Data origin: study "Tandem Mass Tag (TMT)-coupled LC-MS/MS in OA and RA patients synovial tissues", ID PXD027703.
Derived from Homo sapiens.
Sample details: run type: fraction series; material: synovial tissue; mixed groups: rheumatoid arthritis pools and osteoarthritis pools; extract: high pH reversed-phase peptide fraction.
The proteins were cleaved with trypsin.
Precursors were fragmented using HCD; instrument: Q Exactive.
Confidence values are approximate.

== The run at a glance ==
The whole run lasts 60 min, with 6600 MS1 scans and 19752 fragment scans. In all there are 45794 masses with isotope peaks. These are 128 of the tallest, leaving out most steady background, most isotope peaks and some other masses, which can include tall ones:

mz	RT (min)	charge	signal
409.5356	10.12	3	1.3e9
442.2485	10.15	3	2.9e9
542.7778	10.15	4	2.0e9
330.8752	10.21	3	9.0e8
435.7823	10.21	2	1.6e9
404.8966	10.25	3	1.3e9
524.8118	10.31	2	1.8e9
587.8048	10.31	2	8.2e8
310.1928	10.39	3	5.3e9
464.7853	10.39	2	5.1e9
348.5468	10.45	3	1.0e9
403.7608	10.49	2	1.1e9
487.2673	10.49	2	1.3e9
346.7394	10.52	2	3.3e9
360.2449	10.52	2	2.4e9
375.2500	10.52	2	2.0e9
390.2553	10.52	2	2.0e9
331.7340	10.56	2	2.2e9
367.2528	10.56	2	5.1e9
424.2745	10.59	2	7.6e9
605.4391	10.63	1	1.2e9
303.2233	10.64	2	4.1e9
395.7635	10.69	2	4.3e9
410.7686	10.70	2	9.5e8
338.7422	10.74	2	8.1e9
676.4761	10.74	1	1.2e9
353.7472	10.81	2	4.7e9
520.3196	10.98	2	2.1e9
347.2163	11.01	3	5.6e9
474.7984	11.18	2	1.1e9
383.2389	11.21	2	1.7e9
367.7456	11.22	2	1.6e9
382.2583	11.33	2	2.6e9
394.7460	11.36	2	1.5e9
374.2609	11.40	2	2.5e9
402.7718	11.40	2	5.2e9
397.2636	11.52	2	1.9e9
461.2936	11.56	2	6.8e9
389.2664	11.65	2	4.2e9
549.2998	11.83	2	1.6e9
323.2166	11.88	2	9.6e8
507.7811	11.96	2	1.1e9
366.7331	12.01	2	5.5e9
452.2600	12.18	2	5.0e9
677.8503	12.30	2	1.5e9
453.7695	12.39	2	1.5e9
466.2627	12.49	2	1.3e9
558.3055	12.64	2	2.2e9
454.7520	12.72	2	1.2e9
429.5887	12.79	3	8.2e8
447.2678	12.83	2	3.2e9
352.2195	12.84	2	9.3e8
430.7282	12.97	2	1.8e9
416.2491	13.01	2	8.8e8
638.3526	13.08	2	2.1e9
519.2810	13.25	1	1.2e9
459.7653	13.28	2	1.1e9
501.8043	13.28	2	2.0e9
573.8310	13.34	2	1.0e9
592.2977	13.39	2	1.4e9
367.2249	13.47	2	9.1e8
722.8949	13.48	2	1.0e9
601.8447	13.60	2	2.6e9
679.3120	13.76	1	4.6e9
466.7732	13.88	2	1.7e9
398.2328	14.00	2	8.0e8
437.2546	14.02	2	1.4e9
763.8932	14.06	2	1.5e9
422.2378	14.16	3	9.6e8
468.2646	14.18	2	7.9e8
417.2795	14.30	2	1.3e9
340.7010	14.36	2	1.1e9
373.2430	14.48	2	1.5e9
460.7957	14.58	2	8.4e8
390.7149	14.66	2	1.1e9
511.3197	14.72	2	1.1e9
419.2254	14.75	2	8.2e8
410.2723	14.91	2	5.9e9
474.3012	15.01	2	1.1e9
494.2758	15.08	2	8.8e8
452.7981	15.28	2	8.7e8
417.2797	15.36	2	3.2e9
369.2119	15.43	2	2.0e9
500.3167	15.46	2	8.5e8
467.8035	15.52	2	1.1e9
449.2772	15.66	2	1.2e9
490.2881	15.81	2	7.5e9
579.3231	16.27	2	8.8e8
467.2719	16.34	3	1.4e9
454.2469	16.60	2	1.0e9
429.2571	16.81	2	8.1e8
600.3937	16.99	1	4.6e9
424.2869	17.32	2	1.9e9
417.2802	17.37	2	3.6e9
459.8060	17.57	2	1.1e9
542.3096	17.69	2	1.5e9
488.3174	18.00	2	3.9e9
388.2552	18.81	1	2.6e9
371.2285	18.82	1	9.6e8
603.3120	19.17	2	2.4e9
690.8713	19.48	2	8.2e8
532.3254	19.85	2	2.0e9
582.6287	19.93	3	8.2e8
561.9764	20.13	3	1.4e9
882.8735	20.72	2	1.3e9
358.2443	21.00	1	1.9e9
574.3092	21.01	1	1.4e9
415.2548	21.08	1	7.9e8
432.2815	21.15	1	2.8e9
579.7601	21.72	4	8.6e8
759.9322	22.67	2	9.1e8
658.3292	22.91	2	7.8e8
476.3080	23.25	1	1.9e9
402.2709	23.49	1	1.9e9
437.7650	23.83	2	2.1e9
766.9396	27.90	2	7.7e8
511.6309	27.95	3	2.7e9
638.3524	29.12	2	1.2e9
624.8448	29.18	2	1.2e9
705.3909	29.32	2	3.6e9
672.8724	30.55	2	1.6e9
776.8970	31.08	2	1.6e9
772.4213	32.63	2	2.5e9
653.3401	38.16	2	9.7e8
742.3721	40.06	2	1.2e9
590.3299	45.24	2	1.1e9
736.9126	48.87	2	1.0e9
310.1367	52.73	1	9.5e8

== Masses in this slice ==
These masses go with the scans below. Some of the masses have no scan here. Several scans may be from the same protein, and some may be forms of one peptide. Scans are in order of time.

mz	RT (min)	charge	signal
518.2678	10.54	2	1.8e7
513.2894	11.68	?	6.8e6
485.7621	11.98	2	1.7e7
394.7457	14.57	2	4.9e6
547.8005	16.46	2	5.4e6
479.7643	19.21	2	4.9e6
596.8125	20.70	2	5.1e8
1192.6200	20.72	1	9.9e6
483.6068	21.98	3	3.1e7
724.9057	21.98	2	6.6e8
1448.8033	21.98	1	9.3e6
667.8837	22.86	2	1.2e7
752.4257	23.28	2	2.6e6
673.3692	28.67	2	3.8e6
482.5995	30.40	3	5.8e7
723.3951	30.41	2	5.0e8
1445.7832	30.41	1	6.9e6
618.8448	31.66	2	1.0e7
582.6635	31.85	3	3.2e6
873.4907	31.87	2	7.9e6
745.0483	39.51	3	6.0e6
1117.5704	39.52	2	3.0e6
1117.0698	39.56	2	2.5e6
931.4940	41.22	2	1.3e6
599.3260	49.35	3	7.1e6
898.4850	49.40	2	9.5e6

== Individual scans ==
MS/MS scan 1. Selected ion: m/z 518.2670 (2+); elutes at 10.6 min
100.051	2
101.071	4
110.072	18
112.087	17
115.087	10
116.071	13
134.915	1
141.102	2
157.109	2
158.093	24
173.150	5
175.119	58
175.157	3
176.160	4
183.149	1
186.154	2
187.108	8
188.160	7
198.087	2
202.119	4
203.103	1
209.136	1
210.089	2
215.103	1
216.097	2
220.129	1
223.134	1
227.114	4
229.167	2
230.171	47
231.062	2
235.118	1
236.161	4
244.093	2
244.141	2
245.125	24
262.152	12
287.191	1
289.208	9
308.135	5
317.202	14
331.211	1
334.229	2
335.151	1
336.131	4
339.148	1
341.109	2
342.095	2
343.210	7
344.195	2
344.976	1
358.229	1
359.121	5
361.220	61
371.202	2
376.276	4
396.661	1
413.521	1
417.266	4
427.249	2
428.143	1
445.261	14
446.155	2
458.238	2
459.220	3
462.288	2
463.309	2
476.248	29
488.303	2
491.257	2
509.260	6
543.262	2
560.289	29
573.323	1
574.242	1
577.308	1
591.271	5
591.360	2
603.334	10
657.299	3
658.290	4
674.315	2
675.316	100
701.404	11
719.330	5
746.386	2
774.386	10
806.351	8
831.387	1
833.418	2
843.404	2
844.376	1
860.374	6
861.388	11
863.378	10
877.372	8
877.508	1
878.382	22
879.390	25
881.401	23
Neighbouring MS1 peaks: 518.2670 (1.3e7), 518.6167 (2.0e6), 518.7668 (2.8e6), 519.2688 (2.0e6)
Best candidate: [TMT6plex]-SQDDVSR (secure, 99%)
Source protein: Collagen alpha-3(VI) chain (COL6A3, P12111)
Fragment annotation:
* 175.119 = y1
* 262.152 = y2
* 361.220 = y3
* 476.248 = y4
* 591.271 = y5
* 719.330 = y6
* 317.202 = b1
* 445.261 = b2
* 560.289 = b3
* 675.316 = b4
* 774.386 = b5
* 157.109 = y1-18
* 158.093 = y1-17
* 244.141 = y2-18
* 245.125 = y2-17
* 343.210 = y3-18
* 344.195 = y3-17
* 458.238 = y4-18
* 459.220 = y4-17
* 574.242 = y5-17
* 427.249 = b2-18
* 543.262 = b3-17
* 657.299 = b4-18
* 658.290 = b4-17
* 843.404 = b6-18
* 289.208 = a1
* 417.266 = a2
* 746.386 = a5
* 509.260 = precursor-18^2
* 187.108 = internal-VS
* 215.103 = internal-DV
* 216.097 = internal-QD-28
* 231.062 = internal-DD
* 244.093 = internal-QD
* 359.121 = internal-QDD
* 101.071 = Imm-Q
* 112.087 = Imm-R-17
* 230.171 = tag ion

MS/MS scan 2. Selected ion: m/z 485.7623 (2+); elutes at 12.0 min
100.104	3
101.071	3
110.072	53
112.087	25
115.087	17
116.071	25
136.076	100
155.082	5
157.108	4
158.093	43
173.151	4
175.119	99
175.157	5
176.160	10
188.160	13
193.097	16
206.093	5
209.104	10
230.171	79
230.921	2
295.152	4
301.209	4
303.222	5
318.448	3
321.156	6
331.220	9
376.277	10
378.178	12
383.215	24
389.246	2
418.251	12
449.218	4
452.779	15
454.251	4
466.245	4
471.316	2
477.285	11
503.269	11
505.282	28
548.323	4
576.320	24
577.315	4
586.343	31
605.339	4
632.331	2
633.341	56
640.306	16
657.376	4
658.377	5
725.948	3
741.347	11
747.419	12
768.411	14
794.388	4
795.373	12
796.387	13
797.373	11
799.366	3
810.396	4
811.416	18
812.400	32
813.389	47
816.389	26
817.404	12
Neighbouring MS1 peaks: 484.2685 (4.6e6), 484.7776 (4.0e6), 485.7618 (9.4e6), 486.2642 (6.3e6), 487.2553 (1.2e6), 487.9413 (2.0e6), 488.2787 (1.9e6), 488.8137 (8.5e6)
Best candidate: [TMT6plex]-TSSAGYR (secure, 98%)
Source protein: Collagen alpha-3(VI) chain (COL6A3, P12111)
Fragment annotation:
* 175.119 = y1
* 466.245 = y4
* 640.306 = y6
* 331.220 = b1
* 418.251 = b2
* 505.282 = b3
* 576.320 = b4
* 633.341 = b5
* 157.108 = y1-18
* 158.093 = y1-17
* 321.156 = y2-17
* 378.178 = y3-17
* 449.218 = y4-17
* 303.222 = a1
* 477.285 = a3
* 548.323 = a4
* 112.087 = Imm-R-17
* 136.076 = Imm-Y
* 230.171 = tag ion

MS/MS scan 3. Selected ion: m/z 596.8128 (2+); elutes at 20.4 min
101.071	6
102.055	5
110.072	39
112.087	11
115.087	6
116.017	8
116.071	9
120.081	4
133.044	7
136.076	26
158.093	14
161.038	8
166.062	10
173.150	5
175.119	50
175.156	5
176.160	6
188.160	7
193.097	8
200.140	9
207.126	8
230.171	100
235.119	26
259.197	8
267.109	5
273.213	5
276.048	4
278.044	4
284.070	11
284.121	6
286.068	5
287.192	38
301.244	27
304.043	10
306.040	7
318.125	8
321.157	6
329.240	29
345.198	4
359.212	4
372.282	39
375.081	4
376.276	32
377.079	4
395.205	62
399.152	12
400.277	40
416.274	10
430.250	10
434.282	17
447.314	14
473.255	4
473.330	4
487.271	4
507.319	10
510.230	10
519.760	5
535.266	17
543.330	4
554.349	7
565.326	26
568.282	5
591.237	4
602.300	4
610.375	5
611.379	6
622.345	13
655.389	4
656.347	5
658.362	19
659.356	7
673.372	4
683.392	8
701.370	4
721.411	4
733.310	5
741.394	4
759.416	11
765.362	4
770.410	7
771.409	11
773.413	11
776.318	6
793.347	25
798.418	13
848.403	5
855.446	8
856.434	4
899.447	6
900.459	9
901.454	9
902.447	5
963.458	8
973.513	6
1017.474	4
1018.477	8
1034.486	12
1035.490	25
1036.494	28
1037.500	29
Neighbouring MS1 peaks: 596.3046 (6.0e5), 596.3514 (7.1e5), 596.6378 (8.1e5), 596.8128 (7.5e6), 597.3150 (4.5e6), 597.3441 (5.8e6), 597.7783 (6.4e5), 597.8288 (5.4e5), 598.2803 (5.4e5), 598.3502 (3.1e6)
Best candidate: [TMT6plex]-GIPGEDGYR (secure, 99%)
Source protein: Collagen alpha-3(VI) chain (COL6A3, P12111)
Fragment annotation:
* 175.119 = y1
* 395.205 = y3
* 510.230 = y4
* 793.347 = y7
* 287.192 = b1
* 400.277 = b2
* 554.349 = b4
* 683.392 = b5
* 798.418 = b6
* 855.446 = b7
* 158.093 = y1-17
* 321.157 = y2-17
* 776.318 = y7-17
* 259.197 = a1
* 372.282 = a2
* 399.152 = internal-PGED
* 102.055 = Imm-E
* 112.087 = Imm-R-17
* 136.076 = Imm-Y
* 230.171 = tag ion

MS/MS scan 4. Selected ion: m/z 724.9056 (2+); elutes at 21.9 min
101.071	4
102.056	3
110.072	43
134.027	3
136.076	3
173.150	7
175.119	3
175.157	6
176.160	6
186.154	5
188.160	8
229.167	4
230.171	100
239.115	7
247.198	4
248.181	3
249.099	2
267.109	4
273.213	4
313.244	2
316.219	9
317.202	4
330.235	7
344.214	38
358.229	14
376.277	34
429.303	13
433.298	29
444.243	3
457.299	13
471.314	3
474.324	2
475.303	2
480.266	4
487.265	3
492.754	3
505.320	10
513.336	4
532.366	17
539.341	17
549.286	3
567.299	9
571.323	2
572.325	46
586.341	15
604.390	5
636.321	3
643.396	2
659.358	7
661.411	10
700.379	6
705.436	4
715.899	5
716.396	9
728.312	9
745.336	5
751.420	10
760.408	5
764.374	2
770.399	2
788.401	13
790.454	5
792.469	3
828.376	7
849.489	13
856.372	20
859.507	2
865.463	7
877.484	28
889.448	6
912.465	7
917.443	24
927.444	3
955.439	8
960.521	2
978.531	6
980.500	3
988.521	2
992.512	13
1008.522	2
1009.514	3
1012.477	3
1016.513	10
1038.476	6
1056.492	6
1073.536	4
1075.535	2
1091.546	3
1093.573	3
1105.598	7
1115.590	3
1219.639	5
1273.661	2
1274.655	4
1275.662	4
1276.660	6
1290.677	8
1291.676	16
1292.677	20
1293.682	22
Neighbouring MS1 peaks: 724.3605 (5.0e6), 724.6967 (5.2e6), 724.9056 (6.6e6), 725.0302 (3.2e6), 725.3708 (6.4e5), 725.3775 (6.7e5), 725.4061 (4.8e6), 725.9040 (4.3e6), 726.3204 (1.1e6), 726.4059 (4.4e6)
Best candidate: [TMT6plex]-NIDSEEVGK[TMT6plex] (secure, 99%)
Source protein: Collagen alpha-3(VI) chain (COL6A3, P12111)
Fragment annotation:
* 376.277 = y1
* 433.298 = y2
* 532.366 = y3
* 661.411 = y4
* 790.454 = y5
* 877.484 = y6
* 992.512 = y7
* 1105.598 = y8
* 344.214 = b1
* 457.299 = b2
* 572.325 = b3
* 659.358 = b4
* 788.401 = b5
* 917.443 = b6
* 1016.513 = b7
* 1073.536 = b8
* 643.396 = y4-18
* 316.219 = a1
* 429.303 = a2
* 760.408 = a5
* 889.448 = a6
* 988.521 = a7
* 715.899 = precursor-18^2
* 716.396 = precursor-17^2
* 102.056 = Imm-E
* 230.171 = tag ion

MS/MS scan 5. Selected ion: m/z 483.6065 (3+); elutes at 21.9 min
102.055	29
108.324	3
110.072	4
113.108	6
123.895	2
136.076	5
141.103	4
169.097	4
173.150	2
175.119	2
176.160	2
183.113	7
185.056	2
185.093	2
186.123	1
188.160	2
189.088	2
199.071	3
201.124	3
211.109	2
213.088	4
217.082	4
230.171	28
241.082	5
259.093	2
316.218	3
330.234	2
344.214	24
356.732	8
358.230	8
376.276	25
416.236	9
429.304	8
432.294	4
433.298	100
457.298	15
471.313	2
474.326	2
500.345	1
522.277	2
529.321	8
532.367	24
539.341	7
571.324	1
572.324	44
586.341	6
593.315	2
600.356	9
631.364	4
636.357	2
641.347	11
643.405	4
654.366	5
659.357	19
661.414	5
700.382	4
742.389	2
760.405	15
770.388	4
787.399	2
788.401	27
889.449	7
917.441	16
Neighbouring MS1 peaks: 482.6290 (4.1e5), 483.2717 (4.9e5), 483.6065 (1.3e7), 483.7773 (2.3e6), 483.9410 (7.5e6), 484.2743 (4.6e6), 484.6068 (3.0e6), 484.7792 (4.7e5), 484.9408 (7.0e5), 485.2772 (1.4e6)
Same neutral mass as scan 4, at another charge and at about the same time. Recurring here: scan 4's b3, b4, b5, b6, y1, y2, y3 and y4.
Best candidate: [TMT6plex]-NIDSEEVGK[TMT6plex] (secure, 99%)
Source protein: Collagen alpha-3(VI) chain (COL6A3, P12111)
Fragment annotation:
* 376.276 = y1
* 433.298 = y2
* 532.367 = y3
* 661.414 = y4
* 344.214 = b1
* 457.298 = b2
* 572.324 = b3
* 659.357 = b4
* 788.401 = b5
* 917.441 = b6
* 643.405 = y4-18
* 641.347 = b4-18
* 770.388 = b5-18
* 316.218 = a1
* 429.304 = a2
* 631.364 = a4
* 760.405 = a5
* 889.449 = a6
* 189.088 = internal-SE-28
* 199.071 = internal-SE-18
* 217.082 = internal-SE
* 241.082 = internal-EE-18
* 259.093 = internal-EE
* 102.055 = Imm-E
* 230.171 = tag ion

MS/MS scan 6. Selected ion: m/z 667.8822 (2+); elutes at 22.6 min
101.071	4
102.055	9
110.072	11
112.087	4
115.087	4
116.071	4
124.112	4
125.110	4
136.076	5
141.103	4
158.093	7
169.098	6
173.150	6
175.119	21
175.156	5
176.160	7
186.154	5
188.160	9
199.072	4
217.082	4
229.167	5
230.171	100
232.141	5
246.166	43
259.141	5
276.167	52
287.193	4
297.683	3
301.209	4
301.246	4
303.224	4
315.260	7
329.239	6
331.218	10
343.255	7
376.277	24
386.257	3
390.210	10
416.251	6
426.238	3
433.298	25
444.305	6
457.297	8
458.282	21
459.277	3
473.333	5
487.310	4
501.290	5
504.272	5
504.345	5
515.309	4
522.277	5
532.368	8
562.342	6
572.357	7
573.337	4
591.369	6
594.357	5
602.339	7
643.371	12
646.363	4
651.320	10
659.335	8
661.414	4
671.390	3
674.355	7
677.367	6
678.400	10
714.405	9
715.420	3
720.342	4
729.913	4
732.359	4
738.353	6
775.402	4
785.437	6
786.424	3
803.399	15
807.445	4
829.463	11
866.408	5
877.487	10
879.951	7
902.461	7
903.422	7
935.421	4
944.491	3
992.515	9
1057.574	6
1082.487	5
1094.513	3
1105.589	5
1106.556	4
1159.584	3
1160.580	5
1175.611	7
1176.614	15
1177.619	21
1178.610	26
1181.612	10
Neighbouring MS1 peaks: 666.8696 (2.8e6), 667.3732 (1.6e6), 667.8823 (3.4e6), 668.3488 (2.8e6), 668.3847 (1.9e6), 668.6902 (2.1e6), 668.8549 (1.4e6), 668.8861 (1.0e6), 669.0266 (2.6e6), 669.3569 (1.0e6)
Relative to scan 4, the neutral mass is about 114.05 Da lighter. Shared peaks include scan 4's y1, y2, y3, y4, y6 and y7. Shifted by that mass: scan 4's b2 to 343.255 (b1 here), b3 to 458.282 (b2 here), b5 to 674.355 (b4 here), b6 to 803.399 (b5 here), b7 to 902.461 (b6 here).
Best candidate: [TMT6plex]-IDSEEVGK[TMT6plex] (secure, 99%)
Source protein: Collagen alpha-3(VI) chain (COL6A3, P12111)
Fragment annotation:
* 376.277 = y1
* 433.298 = y2
* 532.368 = y3
* 661.414 = y4
* 877.487 = y6
* 992.515 = y7
* 343.255 = b1
* 458.282 = b2
* 674.355 = b4
* 803.399 = b5
* 902.461 = b6
* 315.260 = a1
* 646.363 = a4
* 775.402 = a5
* 102.055 = Imm-E
* 230.171 = tag ion

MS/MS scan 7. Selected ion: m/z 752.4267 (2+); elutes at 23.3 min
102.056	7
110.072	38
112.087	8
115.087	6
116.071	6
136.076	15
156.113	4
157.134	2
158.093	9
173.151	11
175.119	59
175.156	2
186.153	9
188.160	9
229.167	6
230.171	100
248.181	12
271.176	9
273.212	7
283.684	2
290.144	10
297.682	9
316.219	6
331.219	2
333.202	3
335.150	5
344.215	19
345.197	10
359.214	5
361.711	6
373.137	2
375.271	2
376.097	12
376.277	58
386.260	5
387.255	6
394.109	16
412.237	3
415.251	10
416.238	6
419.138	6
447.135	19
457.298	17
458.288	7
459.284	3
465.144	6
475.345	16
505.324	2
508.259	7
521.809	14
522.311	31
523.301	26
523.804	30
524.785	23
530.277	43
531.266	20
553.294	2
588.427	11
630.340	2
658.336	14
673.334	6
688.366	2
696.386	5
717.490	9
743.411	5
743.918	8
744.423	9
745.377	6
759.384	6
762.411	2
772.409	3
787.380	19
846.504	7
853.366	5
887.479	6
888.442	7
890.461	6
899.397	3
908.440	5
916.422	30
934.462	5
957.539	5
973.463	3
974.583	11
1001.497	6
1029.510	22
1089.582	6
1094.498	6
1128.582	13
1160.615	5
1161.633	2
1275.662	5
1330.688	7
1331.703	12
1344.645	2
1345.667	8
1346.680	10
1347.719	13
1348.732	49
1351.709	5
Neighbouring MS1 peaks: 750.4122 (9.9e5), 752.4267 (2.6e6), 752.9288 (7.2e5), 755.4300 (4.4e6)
Best candidate: [TMT6plex]-NADQEELVK[TMT6plex] (secure, 99%)
Source protein: Collagen alpha-3(VI) chain (COL6A3, P12111)
Fragment annotation:
* 376.277 = y1
* 475.345 = y2
* 588.427 = y3
* 846.504 = y5
* 974.583 = y6
* 1089.582 = y7
* 344.215 = b1
* 415.251 = b2
* 530.277 = b3
* 658.336 = b4
* 787.380 = b5
* 916.422 = b6
* 1029.510 = b7
* 1128.582 = b8
* 957.539 = y6-17
* 899.397 = b6-17
* 316.219 = a1
* 387.255 = a2
* 630.340 = a4
* 759.384 = a5
* 743.411 = precursor-18^2
* 743.918 = precursor-17^2
* 373.137 = internal-DQE
* 102.056 = Imm-E
* 230.171 = tag ion
* 744.423 = precursor-17^2 M+1

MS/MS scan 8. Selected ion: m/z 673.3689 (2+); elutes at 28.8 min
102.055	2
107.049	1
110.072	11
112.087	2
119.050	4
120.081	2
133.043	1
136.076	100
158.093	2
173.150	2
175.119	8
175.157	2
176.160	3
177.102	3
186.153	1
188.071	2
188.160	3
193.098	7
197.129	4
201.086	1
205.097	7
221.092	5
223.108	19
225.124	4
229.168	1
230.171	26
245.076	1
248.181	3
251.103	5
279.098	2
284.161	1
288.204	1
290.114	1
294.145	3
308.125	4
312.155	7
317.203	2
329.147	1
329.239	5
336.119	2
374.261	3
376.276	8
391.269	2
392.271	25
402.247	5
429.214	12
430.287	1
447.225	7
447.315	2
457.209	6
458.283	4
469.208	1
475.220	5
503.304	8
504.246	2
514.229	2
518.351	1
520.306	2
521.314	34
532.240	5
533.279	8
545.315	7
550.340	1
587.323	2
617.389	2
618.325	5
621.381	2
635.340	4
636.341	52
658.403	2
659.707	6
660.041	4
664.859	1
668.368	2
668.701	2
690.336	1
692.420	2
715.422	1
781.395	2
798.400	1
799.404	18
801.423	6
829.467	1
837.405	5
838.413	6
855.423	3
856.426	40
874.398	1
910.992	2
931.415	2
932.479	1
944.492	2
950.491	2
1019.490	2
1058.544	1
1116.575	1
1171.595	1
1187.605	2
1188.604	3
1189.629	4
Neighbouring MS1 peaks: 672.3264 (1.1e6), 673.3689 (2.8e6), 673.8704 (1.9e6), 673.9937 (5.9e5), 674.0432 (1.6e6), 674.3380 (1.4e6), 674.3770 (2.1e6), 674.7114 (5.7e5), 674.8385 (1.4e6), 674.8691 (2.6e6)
Best candidate: [TMT6plex]-SLDIGNDNIR (probable, 90%)
Source protein: Collagen alpha-3(VI) chain (COL6A3, P12111)
Fragment annotation:
* 175.119 = y1
* 288.204 = y2
* 402.247 = y3
* 801.423 = y7
* 317.203 = b1
* 430.287 = b2
* 545.315 = b3
* 658.403 = b4
* 715.422 = b5
* 829.467 = b6
* 944.492 = b7
* 1058.544 = b8
* 158.093 = y1-17
* 664.859 = precursor-17^2
* 112.087 = Imm-R-17
* 230.171 = tag ion

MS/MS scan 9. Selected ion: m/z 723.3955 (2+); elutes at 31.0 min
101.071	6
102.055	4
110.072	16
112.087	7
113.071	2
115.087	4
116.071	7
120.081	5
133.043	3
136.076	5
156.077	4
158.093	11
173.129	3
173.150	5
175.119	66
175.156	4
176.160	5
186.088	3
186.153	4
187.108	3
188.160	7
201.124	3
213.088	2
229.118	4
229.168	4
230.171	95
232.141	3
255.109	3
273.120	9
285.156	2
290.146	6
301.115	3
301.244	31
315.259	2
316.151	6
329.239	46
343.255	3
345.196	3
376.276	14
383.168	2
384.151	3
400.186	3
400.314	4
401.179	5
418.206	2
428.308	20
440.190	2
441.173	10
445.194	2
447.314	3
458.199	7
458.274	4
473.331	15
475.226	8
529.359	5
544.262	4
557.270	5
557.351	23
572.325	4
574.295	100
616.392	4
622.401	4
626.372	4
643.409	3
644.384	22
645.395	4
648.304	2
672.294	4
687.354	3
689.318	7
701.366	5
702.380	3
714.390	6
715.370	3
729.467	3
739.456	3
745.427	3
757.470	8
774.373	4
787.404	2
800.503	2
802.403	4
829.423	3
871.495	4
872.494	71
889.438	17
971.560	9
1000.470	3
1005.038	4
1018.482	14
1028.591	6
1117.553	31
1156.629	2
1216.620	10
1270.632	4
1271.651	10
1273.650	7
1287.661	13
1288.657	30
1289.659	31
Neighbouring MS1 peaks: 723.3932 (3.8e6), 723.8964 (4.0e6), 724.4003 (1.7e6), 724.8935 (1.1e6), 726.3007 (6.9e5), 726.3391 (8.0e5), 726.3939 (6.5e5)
Best candidate: [TMT6plex]-VVESLDVGQDR (secure, 99%)
Source protein: Collagen alpha-3(VI) chain (COL6A3, P12111)
Fragment annotation:
* 175.119 = y1
* 290.146 = y2
* 418.206 = y3
* 475.226 = y4
* 574.295 = y5
* 689.318 = y6
* 802.403 = y7
* 889.438 = y8
* 1018.482 = y9
* 1117.553 = y10
* 329.239 = b1
* 428.308 = b2
* 557.351 = b3
* 644.384 = b4
* 757.470 = b5
* 872.494 = b6
* 971.560 = b7
* 1028.591 = b8
* 158.093 = y1-17
* 273.120 = y2-17
* 401.179 = y3-17
* 458.199 = y4-17
* 557.270 = y5-17
* 672.294 = y6-17
* 1000.470 = y9-18
* 626.372 = b4-18
* 739.456 = b5-18
* 301.244 = a1
* 400.314 = a2
* 529.359 = a3
* 616.392 = a4
* 729.467 = a5
* 714.390 = precursor-18^2
* 173.129 = internal-SL-28
* 186.088 = internal-GQ
* 201.124 = internal-SL
* 229.118 = internal-VE
* 285.156 = internal-VGQ
* 301.115 = internal-GQD
* 316.151 = internal-VES
* 400.186 = internal-DVGQ
* 445.194 = internal-ESLD
* 101.071 = Imm-Q
* 102.055 = Imm-E
* 112.087 = Imm-R-17
* 230.171 = tag ion

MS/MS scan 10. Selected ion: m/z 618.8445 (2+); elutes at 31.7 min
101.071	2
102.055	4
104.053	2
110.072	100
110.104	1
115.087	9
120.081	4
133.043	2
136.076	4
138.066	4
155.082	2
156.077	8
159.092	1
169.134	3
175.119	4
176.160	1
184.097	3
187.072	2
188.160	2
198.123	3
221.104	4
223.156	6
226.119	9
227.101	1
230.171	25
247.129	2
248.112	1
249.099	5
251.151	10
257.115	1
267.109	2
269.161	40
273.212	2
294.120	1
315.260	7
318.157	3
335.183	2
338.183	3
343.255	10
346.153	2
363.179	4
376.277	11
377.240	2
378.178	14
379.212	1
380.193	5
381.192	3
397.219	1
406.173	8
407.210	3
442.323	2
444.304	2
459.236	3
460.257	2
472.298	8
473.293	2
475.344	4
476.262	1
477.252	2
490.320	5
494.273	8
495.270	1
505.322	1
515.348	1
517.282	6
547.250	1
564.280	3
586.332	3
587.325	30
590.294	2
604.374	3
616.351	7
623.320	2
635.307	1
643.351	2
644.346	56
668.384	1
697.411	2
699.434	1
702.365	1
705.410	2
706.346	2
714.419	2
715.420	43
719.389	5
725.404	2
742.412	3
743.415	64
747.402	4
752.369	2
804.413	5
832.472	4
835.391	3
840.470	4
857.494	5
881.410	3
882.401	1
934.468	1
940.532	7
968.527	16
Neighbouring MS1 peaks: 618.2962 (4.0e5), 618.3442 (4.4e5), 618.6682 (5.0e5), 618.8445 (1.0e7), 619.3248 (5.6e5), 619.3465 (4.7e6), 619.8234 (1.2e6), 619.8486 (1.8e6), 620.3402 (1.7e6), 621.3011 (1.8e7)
Best candidate: [TMT6plex]-IEDGVPQHL (secure, 99%)
Source protein: Collagen alpha-3(VI) chain (COL6A3, P12111)
Fragment annotation:
* 269.161 = y2
* 397.219 = y3
* 494.273 = y4
* 343.255 = b1
* 472.298 = b2
* 587.325 = b3
* 644.346 = b4
* 743.415 = b5
* 840.470 = b6
* 968.527 = b7
* 251.151 = y2-18
* 379.212 = y3-18
* 380.193 = y3-17
* 476.262 = y4-18
* 477.252 = y4-17
* 725.404 = b5-18
* 315.260 = a1
* 444.304 = a2
* 616.351 = a4
* 715.420 = a5
* 940.532 = a7
* 198.123 = internal-PQ-28
* 226.119 = internal-PQ
* 363.179 = internal-PQH
* 101.071 = Imm-Q
* 102.055 = Imm-E
* 110.072 = Imm-H
* 230.171 = tag ion

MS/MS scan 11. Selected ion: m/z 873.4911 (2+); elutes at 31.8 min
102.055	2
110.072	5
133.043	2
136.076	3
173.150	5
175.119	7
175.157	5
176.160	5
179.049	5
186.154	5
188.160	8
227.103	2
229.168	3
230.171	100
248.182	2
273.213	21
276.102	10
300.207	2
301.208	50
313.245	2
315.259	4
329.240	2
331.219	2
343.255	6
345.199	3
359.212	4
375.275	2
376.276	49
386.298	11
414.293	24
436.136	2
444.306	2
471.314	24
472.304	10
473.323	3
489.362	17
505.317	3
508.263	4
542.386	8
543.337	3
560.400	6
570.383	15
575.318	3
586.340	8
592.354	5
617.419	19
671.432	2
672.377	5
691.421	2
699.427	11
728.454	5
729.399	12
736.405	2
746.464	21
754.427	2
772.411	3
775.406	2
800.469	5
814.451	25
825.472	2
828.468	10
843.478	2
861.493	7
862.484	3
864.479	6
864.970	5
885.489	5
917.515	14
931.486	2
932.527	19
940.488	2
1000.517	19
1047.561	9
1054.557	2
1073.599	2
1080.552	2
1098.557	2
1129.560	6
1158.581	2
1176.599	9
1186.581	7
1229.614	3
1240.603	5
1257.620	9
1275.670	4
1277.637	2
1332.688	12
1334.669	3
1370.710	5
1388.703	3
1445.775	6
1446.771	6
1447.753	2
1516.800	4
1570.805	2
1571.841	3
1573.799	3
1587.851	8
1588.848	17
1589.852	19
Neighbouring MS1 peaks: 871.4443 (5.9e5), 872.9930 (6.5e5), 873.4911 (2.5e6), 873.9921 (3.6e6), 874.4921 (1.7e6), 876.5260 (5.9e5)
Best candidate: [TMT6plex]-AIGVEDADEGALK[TMT6plex] (secure, 99%)
Source protein: Collagen alpha-3(VI) chain (COL6A3, P12111)
Fragment annotation:
* 376.276 = y1
* 489.362 = y2
* 560.400 = y3
* 617.419 = y4
* 746.464 = y5
* 861.493 = y6
* 932.527 = y7
* 1047.561 = y8
* 1176.599 = y9
* 1275.670 = y10
* 1332.688 = y11
* 1445.775 = y12
* 301.208 = b1
* 414.293 = b2
* 471.314 = b3
* 570.383 = b4
* 699.427 = b5
* 814.451 = b6
* 885.489 = b7
* 1000.517 = b8
* 1129.560 = b9
* 1186.581 = b10
* 1257.620 = b11
* 1370.710 = b12
* 542.386 = y3-18
* 728.454 = y5-18
* 843.478 = y6-18
* 1158.581 = y9-18
* 273.213 = a1
* 386.298 = a2
* 671.432 = a5
* 864.479 = precursor-18^2
* 864.970 = precursor-17^2
* 102.055 = Imm-E
* 230.171 = tag ion
* 1446.771 = y12 M+1

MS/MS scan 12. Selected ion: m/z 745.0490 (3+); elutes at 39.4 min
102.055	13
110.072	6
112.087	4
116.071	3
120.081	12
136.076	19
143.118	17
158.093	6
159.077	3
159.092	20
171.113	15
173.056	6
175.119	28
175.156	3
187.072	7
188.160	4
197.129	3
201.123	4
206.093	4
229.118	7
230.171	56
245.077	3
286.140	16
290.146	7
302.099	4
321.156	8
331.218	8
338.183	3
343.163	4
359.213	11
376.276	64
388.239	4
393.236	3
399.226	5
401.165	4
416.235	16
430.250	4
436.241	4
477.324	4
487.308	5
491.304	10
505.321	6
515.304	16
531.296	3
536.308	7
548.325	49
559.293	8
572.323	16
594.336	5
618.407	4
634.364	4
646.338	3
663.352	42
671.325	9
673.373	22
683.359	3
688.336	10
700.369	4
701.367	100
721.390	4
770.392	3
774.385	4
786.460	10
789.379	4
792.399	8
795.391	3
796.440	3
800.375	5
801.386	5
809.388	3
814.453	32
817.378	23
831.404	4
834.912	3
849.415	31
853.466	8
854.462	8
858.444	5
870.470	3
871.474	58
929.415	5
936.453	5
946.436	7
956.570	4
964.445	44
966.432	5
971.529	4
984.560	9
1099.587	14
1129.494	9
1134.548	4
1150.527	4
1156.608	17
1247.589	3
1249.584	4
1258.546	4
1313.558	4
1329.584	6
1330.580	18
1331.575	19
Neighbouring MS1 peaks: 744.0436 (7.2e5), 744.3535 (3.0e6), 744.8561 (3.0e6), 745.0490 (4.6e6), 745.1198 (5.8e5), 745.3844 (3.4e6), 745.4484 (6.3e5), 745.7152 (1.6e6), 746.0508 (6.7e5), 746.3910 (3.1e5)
Best candidate: [TMT6plex]-GEVGEIGLDGLDGEDGDK[TMT6plex] (secure, 98%)
Source protein: Collagen alpha-3(VI) chain (COL6A3, P12111)
Fragment annotation:
* 376.276 = y1
* 491.304 = y2
* 548.325 = y3
* 663.352 = y4
* 792.399 = y5
* 849.415 = y6
* 964.445 = y7
* 1134.548 = y9
* 1249.584 = y10
* 831.404 = y14^2
* 416.235 = b2
* 515.304 = b3
* 572.323 = b4
* 701.367 = b5
* 814.453 = b6
* 871.474 = b7
* 984.560 = b8
* 1099.587 = b9
* 1156.608 = b10
* 531.296 = y3-17
* 774.385 = y5-18
* 946.436 = y7-18
* 683.359 = b5-18
* 796.440 = b6-18
* 853.466 = b7-18
* 388.239 = a2
* 487.308 = a3
* 673.373 = a5
* 786.460 = a6
* 143.118 = internal-IG-28
* 159.077 = internal-GE-28
* 171.113 = internal-IG
* 173.056 = internal-DG
* 187.072 = internal-GE
* 201.123 = internal-EV-28
* 229.118 = internal-EV
* 245.077 = internal-ED
* 286.140 = internal-EVG
* 302.099 = internal-DGE
* 343.163 = internal-GLDG
* 399.226 = internal-VGEI
* 401.165 = internal-DGLD
* 102.055 = Imm-E
* 230.171 = tag ion
* 854.462 = b7-18 M+1
Probably co-isolated: [TMT6plex]-EAEEEFWYR (2+), giving y1 175.119, y2 338.183, b2 430.250, b3 559.293, b4 688.336, y5 800.375, b5 817.378, y6 929.415, y8 1129.494, b7 1150.527

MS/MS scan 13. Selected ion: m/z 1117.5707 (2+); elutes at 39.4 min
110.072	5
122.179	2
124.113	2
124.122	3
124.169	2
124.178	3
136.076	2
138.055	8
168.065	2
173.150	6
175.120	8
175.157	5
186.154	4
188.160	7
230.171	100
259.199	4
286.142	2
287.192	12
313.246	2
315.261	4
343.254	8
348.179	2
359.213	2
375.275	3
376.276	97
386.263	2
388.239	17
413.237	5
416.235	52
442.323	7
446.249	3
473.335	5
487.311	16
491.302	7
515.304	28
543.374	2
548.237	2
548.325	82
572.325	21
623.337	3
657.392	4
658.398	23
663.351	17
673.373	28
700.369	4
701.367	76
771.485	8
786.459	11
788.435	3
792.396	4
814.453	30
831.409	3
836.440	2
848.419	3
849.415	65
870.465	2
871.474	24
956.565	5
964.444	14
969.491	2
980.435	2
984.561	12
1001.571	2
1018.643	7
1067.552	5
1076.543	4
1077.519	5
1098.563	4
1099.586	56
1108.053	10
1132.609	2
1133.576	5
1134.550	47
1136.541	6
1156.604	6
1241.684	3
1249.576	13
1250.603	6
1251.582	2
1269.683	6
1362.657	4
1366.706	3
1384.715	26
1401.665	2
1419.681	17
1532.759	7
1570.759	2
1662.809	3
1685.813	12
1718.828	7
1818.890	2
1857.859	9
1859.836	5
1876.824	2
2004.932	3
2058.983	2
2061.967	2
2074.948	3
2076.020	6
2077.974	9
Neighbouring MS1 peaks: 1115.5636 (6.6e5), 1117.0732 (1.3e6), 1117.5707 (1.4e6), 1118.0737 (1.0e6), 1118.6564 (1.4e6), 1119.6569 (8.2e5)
Best candidate: [TMT6plex]-GEVGEIGLDGLDGEDGDK[TMT6plex] as its M+1 isotope (secure, 99%)
Source protein: Collagen alpha-3(VI) chain (COL6A3, P12111)
Fragment annotation:
* 376.276 = y1
* 491.302 = y2
* 548.325 = y3
* 663.351 = y4
* 792.396 = y5
* 849.415 = y6
* 964.444 = y7
* 1077.519 = y8
* 1134.550 = y9
* 1249.576 = y10
* 1362.657 = y11
* 1419.681 = y12
* 1532.759 = y13
* 831.409 = y14^2
* 1718.828 = y15
* 287.192 = b1
* 416.235 = b2
* 515.304 = b3
* 572.325 = b4
* 701.367 = b5
* 814.453 = b6
* 871.474 = b7
* 984.561 = b8
* 1099.586 = b9
* 1156.604 = b10
* 1269.683 = b11
* 1384.715 = b12
* 1685.813 = b15
* 1857.859 = b17
* 1401.665 = y12-18
* 1366.706 = b12-18
* 259.199 = a1
* 388.239 = a2
* 487.311 = a3
* 673.373 = a5
* 786.459 = a6
* 956.565 = a8
* 1108.053 = precursor-18^2
* 286.142 = internal-EVG
* 413.237 = internal-EIGL
* 230.171 = tag ion

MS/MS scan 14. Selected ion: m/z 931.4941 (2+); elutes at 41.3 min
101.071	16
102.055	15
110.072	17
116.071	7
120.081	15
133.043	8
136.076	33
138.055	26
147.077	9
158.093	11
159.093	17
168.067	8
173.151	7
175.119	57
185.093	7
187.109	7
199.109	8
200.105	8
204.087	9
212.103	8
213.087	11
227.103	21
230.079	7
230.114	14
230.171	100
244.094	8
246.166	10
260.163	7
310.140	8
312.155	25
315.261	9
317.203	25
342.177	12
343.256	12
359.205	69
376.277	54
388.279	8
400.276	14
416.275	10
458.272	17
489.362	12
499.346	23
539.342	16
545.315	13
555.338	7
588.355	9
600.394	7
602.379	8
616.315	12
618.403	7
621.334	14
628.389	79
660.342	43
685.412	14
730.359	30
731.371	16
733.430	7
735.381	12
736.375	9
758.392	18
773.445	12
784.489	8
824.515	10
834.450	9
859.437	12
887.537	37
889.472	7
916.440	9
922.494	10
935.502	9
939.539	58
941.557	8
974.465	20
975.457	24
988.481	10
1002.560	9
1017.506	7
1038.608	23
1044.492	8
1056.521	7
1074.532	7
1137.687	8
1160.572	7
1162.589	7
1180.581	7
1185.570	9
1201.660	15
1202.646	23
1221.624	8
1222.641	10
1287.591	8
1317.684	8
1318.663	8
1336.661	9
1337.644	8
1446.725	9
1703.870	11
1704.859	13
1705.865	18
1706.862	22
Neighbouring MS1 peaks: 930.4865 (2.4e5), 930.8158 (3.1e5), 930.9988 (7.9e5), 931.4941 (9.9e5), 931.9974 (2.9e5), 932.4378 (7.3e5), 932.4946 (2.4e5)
Best candidate: [TMT6plex]-SVEDAQDVSLALTQR as its M+1 isotope (uncertain, 60%); or [TMT6plex]-SVEDAQ[Deamidated]DVSLALTQR (outside chance, 25%)
Either deamidation, or the instrument picked a heavier isotope.
Source protein: Collagen alpha-3(VI) chain (COL6A3, P12111)
Fragment annotation for the first candidate:
* 175.119 = y1
* 588.355 = y5
* 887.537 = y8
* 1002.560 = y9
* 1201.660 = y11
* 317.203 = b1
* 416.275 = b2
* 545.315 = b3
* 660.342 = b4
* 731.371 = b5
* 859.437 = b6
* 974.465 = b7
* 1160.572 = b9
* 158.093 = y1-17
* 1056.521 = b8-17
* 388.279 = a2
* 922.494 = precursor-17^2
* 101.071 = Imm-Q
* 102.055 = Imm-E
* 230.171 = tag ion

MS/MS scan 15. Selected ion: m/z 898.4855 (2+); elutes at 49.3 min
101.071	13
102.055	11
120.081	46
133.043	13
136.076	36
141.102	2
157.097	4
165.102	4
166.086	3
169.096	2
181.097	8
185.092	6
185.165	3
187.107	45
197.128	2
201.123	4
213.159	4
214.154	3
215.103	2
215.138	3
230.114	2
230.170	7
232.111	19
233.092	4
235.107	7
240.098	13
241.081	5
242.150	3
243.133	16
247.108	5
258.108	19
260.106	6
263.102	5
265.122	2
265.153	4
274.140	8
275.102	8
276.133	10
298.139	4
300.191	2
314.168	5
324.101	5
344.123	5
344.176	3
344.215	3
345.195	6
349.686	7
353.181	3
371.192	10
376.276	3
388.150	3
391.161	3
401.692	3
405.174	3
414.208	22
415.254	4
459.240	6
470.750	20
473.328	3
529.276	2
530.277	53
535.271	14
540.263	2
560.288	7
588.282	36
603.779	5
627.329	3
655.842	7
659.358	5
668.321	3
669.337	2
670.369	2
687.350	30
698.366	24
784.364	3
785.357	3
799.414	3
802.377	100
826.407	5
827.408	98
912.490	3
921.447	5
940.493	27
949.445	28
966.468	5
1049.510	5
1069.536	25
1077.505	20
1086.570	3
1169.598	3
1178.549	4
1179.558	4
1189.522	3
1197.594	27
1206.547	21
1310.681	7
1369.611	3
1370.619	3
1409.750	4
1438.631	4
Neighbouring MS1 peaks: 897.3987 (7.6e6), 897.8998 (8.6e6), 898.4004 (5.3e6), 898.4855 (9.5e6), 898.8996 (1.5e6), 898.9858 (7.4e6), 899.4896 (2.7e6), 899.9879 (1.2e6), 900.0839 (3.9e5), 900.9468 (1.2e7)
Best candidate: [TMT6plex]-NADPAELEQIVLSPA (secure, 99%)
Source protein: Collagen alpha-3(VI) chain (COL6A3, P12111)
Fragment annotation:
* 187.107 = y2
* 274.140 = y3
* 344.215 = b1
* 415.254 = b2
* 530.277 = b3
* 627.329 = b4
* 698.366 = b5
* 827.408 = b6
* 940.493 = b7
* 1069.536 = b8
* 1197.594 = b9
* 1310.681 = b10
* 1409.750 = b11
* 169.096 = y2-18
* 670.369 = a5
* 799.414 = a6
* 1169.598 = a9
* 298.139 = internal-PAE
* 300.191 = internal-VLS
* 314.168 = internal-AEL
* 353.181 = internal-LEQ-18
* 371.192 = internal-LEQ
* 540.263 = internal-PAELE
* 668.321 = internal-PAELEQ
* 101.071 = Imm-Q
* 102.055 = Imm-E
* 230.170 = tag ion

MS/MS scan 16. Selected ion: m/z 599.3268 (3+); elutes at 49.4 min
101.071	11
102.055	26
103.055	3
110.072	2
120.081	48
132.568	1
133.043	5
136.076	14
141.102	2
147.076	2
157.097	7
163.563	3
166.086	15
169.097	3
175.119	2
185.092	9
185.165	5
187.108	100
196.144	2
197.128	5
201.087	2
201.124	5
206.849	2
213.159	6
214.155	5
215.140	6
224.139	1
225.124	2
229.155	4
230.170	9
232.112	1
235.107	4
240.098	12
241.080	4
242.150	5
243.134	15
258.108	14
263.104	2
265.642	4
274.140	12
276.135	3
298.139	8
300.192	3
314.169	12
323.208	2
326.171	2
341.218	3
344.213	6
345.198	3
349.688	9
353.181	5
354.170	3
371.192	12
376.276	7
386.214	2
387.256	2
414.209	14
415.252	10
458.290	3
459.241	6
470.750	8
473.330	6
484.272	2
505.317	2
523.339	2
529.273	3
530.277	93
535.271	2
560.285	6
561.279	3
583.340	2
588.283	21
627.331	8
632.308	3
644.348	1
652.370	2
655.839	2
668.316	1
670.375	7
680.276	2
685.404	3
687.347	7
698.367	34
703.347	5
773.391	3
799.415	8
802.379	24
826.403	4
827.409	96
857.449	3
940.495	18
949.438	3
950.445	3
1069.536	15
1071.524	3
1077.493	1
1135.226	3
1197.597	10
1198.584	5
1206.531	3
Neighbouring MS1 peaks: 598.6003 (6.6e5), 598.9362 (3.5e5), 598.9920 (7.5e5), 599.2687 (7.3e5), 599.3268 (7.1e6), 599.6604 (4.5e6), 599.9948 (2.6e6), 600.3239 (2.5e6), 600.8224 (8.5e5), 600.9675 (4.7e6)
Same neutral mass as scan 15, in a different charge state and at about the same time. Shared peaks include that scan's b4, b5, b6, b7, b8, b9, y2 and y3.
Best candidate: [TMT6plex]-NADPAELEQIVLSPA (secure, 99%)
Source protein: Collagen alpha-3(VI) chain (COL6A3, P12111)
Fragment annotation:
* 187.108 = y2
* 274.140 = y3
* 344.213 = b1
* 415.252 = b2
* 530.277 = b3
* 627.331 = b4
* 698.367 = b5
* 827.409 = b6
* 940.495 = b7
* 1069.536 = b8
* 1197.597 = b9
* 169.097 = y2-18
* 387.256 = a2
* 670.375 = a5
* 799.415 = a6
* 157.097 = internal-SP-28
* 185.092 = internal-SP
* 185.165 = internal-IV-28
* 201.087 = internal-AE
* 201.124 = internal-LS
* 213.159 = internal-IV
* 214.155 = internal-QI-28
* 215.140 = internal-EL-28
* 225.124 = internal-EL-18
* 240.098 = internal-EQ-18
* 242.150 = internal-QI
* 243.134 = internal-EL
* 258.108 = internal-EQ
* 298.139 = internal-PAE
* 300.192 = internal-VLS
* 314.169 = internal-AEL
* 341.218 = internal-QIV
* 353.181 = internal-LEQ-18
* 371.192 = internal-LEQ
* 101.071 = Imm-Q
* 102.055 = Imm-E
* 230.170 = tag ion

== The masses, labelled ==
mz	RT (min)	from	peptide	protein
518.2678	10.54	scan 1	[TMT6plex]-SQDDVSR	COL6A3
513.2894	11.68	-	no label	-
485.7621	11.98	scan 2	[TMT6plex]-TSSAGYR	COL6A3
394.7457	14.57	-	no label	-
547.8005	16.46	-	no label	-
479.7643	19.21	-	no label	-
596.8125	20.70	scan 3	[TMT6plex]-GIPGEDGYR	COL6A3
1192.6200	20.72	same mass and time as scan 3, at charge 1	[TMT6plex]-GIPGEDGYR	COL6A3
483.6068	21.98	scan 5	[TMT6plex]-NIDSEEVGK[TMT6plex]	COL6A3
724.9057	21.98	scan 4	[TMT6plex]-NIDSEEVGK[TMT6plex]	COL6A3
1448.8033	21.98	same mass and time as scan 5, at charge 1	[TMT6plex]-NIDSEEVGK[TMT6plex]	COL6A3
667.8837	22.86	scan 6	[TMT6plex]-IDSEEVGK[TMT6plex]	COL6A3
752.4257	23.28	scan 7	[TMT6plex]-NADQEELVK[TMT6plex]	COL6A3
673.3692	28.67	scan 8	[TMT6plex]-SLDIGNDNIR	COL6A3
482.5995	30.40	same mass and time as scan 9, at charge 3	[TMT6plex]-VVESLDVGQDR	COL6A3
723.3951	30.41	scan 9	[TMT6plex]-VVESLDVGQDR	COL6A3
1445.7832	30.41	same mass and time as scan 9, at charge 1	[TMT6plex]-VVESLDVGQDR	COL6A3
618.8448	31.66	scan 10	[TMT6plex]-IEDGVPQHL	COL6A3
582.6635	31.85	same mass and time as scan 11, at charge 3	[TMT6plex]-AIGVEDADEGALK[TMT6plex]	COL6A3
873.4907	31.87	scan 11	[TMT6plex]-AIGVEDADEGALK[TMT6plex]	COL6A3
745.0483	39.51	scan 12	[TMT6plex]-GEVGEIGLDGLDGEDGDK[TMT6plex]	COL6A3
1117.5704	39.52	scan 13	[TMT6plex]-GEVGEIGLDGLDGEDGDK[TMT6plex] as its M+1 isotope	COL6A3
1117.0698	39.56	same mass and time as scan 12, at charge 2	[TMT6plex]-GEVGEIGLDGLDGEDGDK[TMT6plex]	COL6A3
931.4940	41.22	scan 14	[TMT6plex]-SVEDAQDVSLALTQR as its M+1 isotope (uncertain)	COL6A3
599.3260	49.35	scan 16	[TMT6plex]-NADPAELEQIVLSPA	COL6A3
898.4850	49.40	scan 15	[TMT6plex]-NADPAELEQIVLSPA	COL6A3

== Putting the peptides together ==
- Scans 1, 2, 3, 4, 5, 6, 7, 8, 9, 10, 11, 12, 13, 14, 15 and 16: 13 peptides of Collagen alpha-3(VI) chain (COL6A3, P12111). These scans cover residues 174-186, 538-544, 668-677, 977-991, 1054-1064, 1372-1380, 1536-1544, 1552-1558, 1755-1769, 1780-1788, 2053-2061 and 2104-2121 of its 3177 residues.